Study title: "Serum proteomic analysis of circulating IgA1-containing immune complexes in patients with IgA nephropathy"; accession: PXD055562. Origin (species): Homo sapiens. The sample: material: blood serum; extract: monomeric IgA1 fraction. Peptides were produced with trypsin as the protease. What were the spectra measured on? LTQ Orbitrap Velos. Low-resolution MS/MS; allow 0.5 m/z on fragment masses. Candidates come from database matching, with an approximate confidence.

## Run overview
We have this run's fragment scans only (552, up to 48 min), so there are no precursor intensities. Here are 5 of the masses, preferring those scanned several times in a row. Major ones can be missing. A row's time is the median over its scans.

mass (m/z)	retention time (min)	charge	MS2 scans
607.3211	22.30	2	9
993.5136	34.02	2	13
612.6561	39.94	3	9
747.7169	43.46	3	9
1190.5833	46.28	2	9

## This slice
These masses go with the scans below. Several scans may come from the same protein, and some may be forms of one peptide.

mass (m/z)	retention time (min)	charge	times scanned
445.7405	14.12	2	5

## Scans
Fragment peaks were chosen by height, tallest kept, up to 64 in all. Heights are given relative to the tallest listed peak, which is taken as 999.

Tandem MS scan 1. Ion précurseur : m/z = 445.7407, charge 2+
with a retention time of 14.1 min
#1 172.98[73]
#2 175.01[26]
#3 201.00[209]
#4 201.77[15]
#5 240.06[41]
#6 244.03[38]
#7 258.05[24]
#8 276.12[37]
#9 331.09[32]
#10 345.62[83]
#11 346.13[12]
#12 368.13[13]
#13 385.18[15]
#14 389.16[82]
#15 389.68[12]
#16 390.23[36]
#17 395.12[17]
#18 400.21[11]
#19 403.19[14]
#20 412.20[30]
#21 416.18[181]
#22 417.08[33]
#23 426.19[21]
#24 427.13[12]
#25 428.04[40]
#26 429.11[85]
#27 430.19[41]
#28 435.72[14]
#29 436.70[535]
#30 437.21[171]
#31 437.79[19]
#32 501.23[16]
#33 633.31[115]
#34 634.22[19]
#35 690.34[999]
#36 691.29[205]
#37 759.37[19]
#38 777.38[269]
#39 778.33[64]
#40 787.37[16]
ID: LSWLDTR, 0.80
Peak identities: 175.01 y1; 276.12 y2; 690.34 y5; 345.62 y5++; 777.38 y6; 389.16 y6++; 201.00 b2; 258.05 y2-H2O; 172.98 a2; 436.70 p-H2O++; 691.29 y5 iso1; 778.33 y6 iso1

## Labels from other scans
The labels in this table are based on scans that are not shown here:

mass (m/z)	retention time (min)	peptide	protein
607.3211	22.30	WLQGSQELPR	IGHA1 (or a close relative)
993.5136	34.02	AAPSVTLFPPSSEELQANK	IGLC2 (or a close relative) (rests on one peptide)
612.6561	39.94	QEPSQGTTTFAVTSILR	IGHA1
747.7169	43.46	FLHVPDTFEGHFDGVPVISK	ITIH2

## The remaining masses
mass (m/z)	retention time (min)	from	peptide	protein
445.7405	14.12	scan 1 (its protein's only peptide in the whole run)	LSWLDTR (uncertain)	ZACN, if the peptide is right (rests on one peptide)
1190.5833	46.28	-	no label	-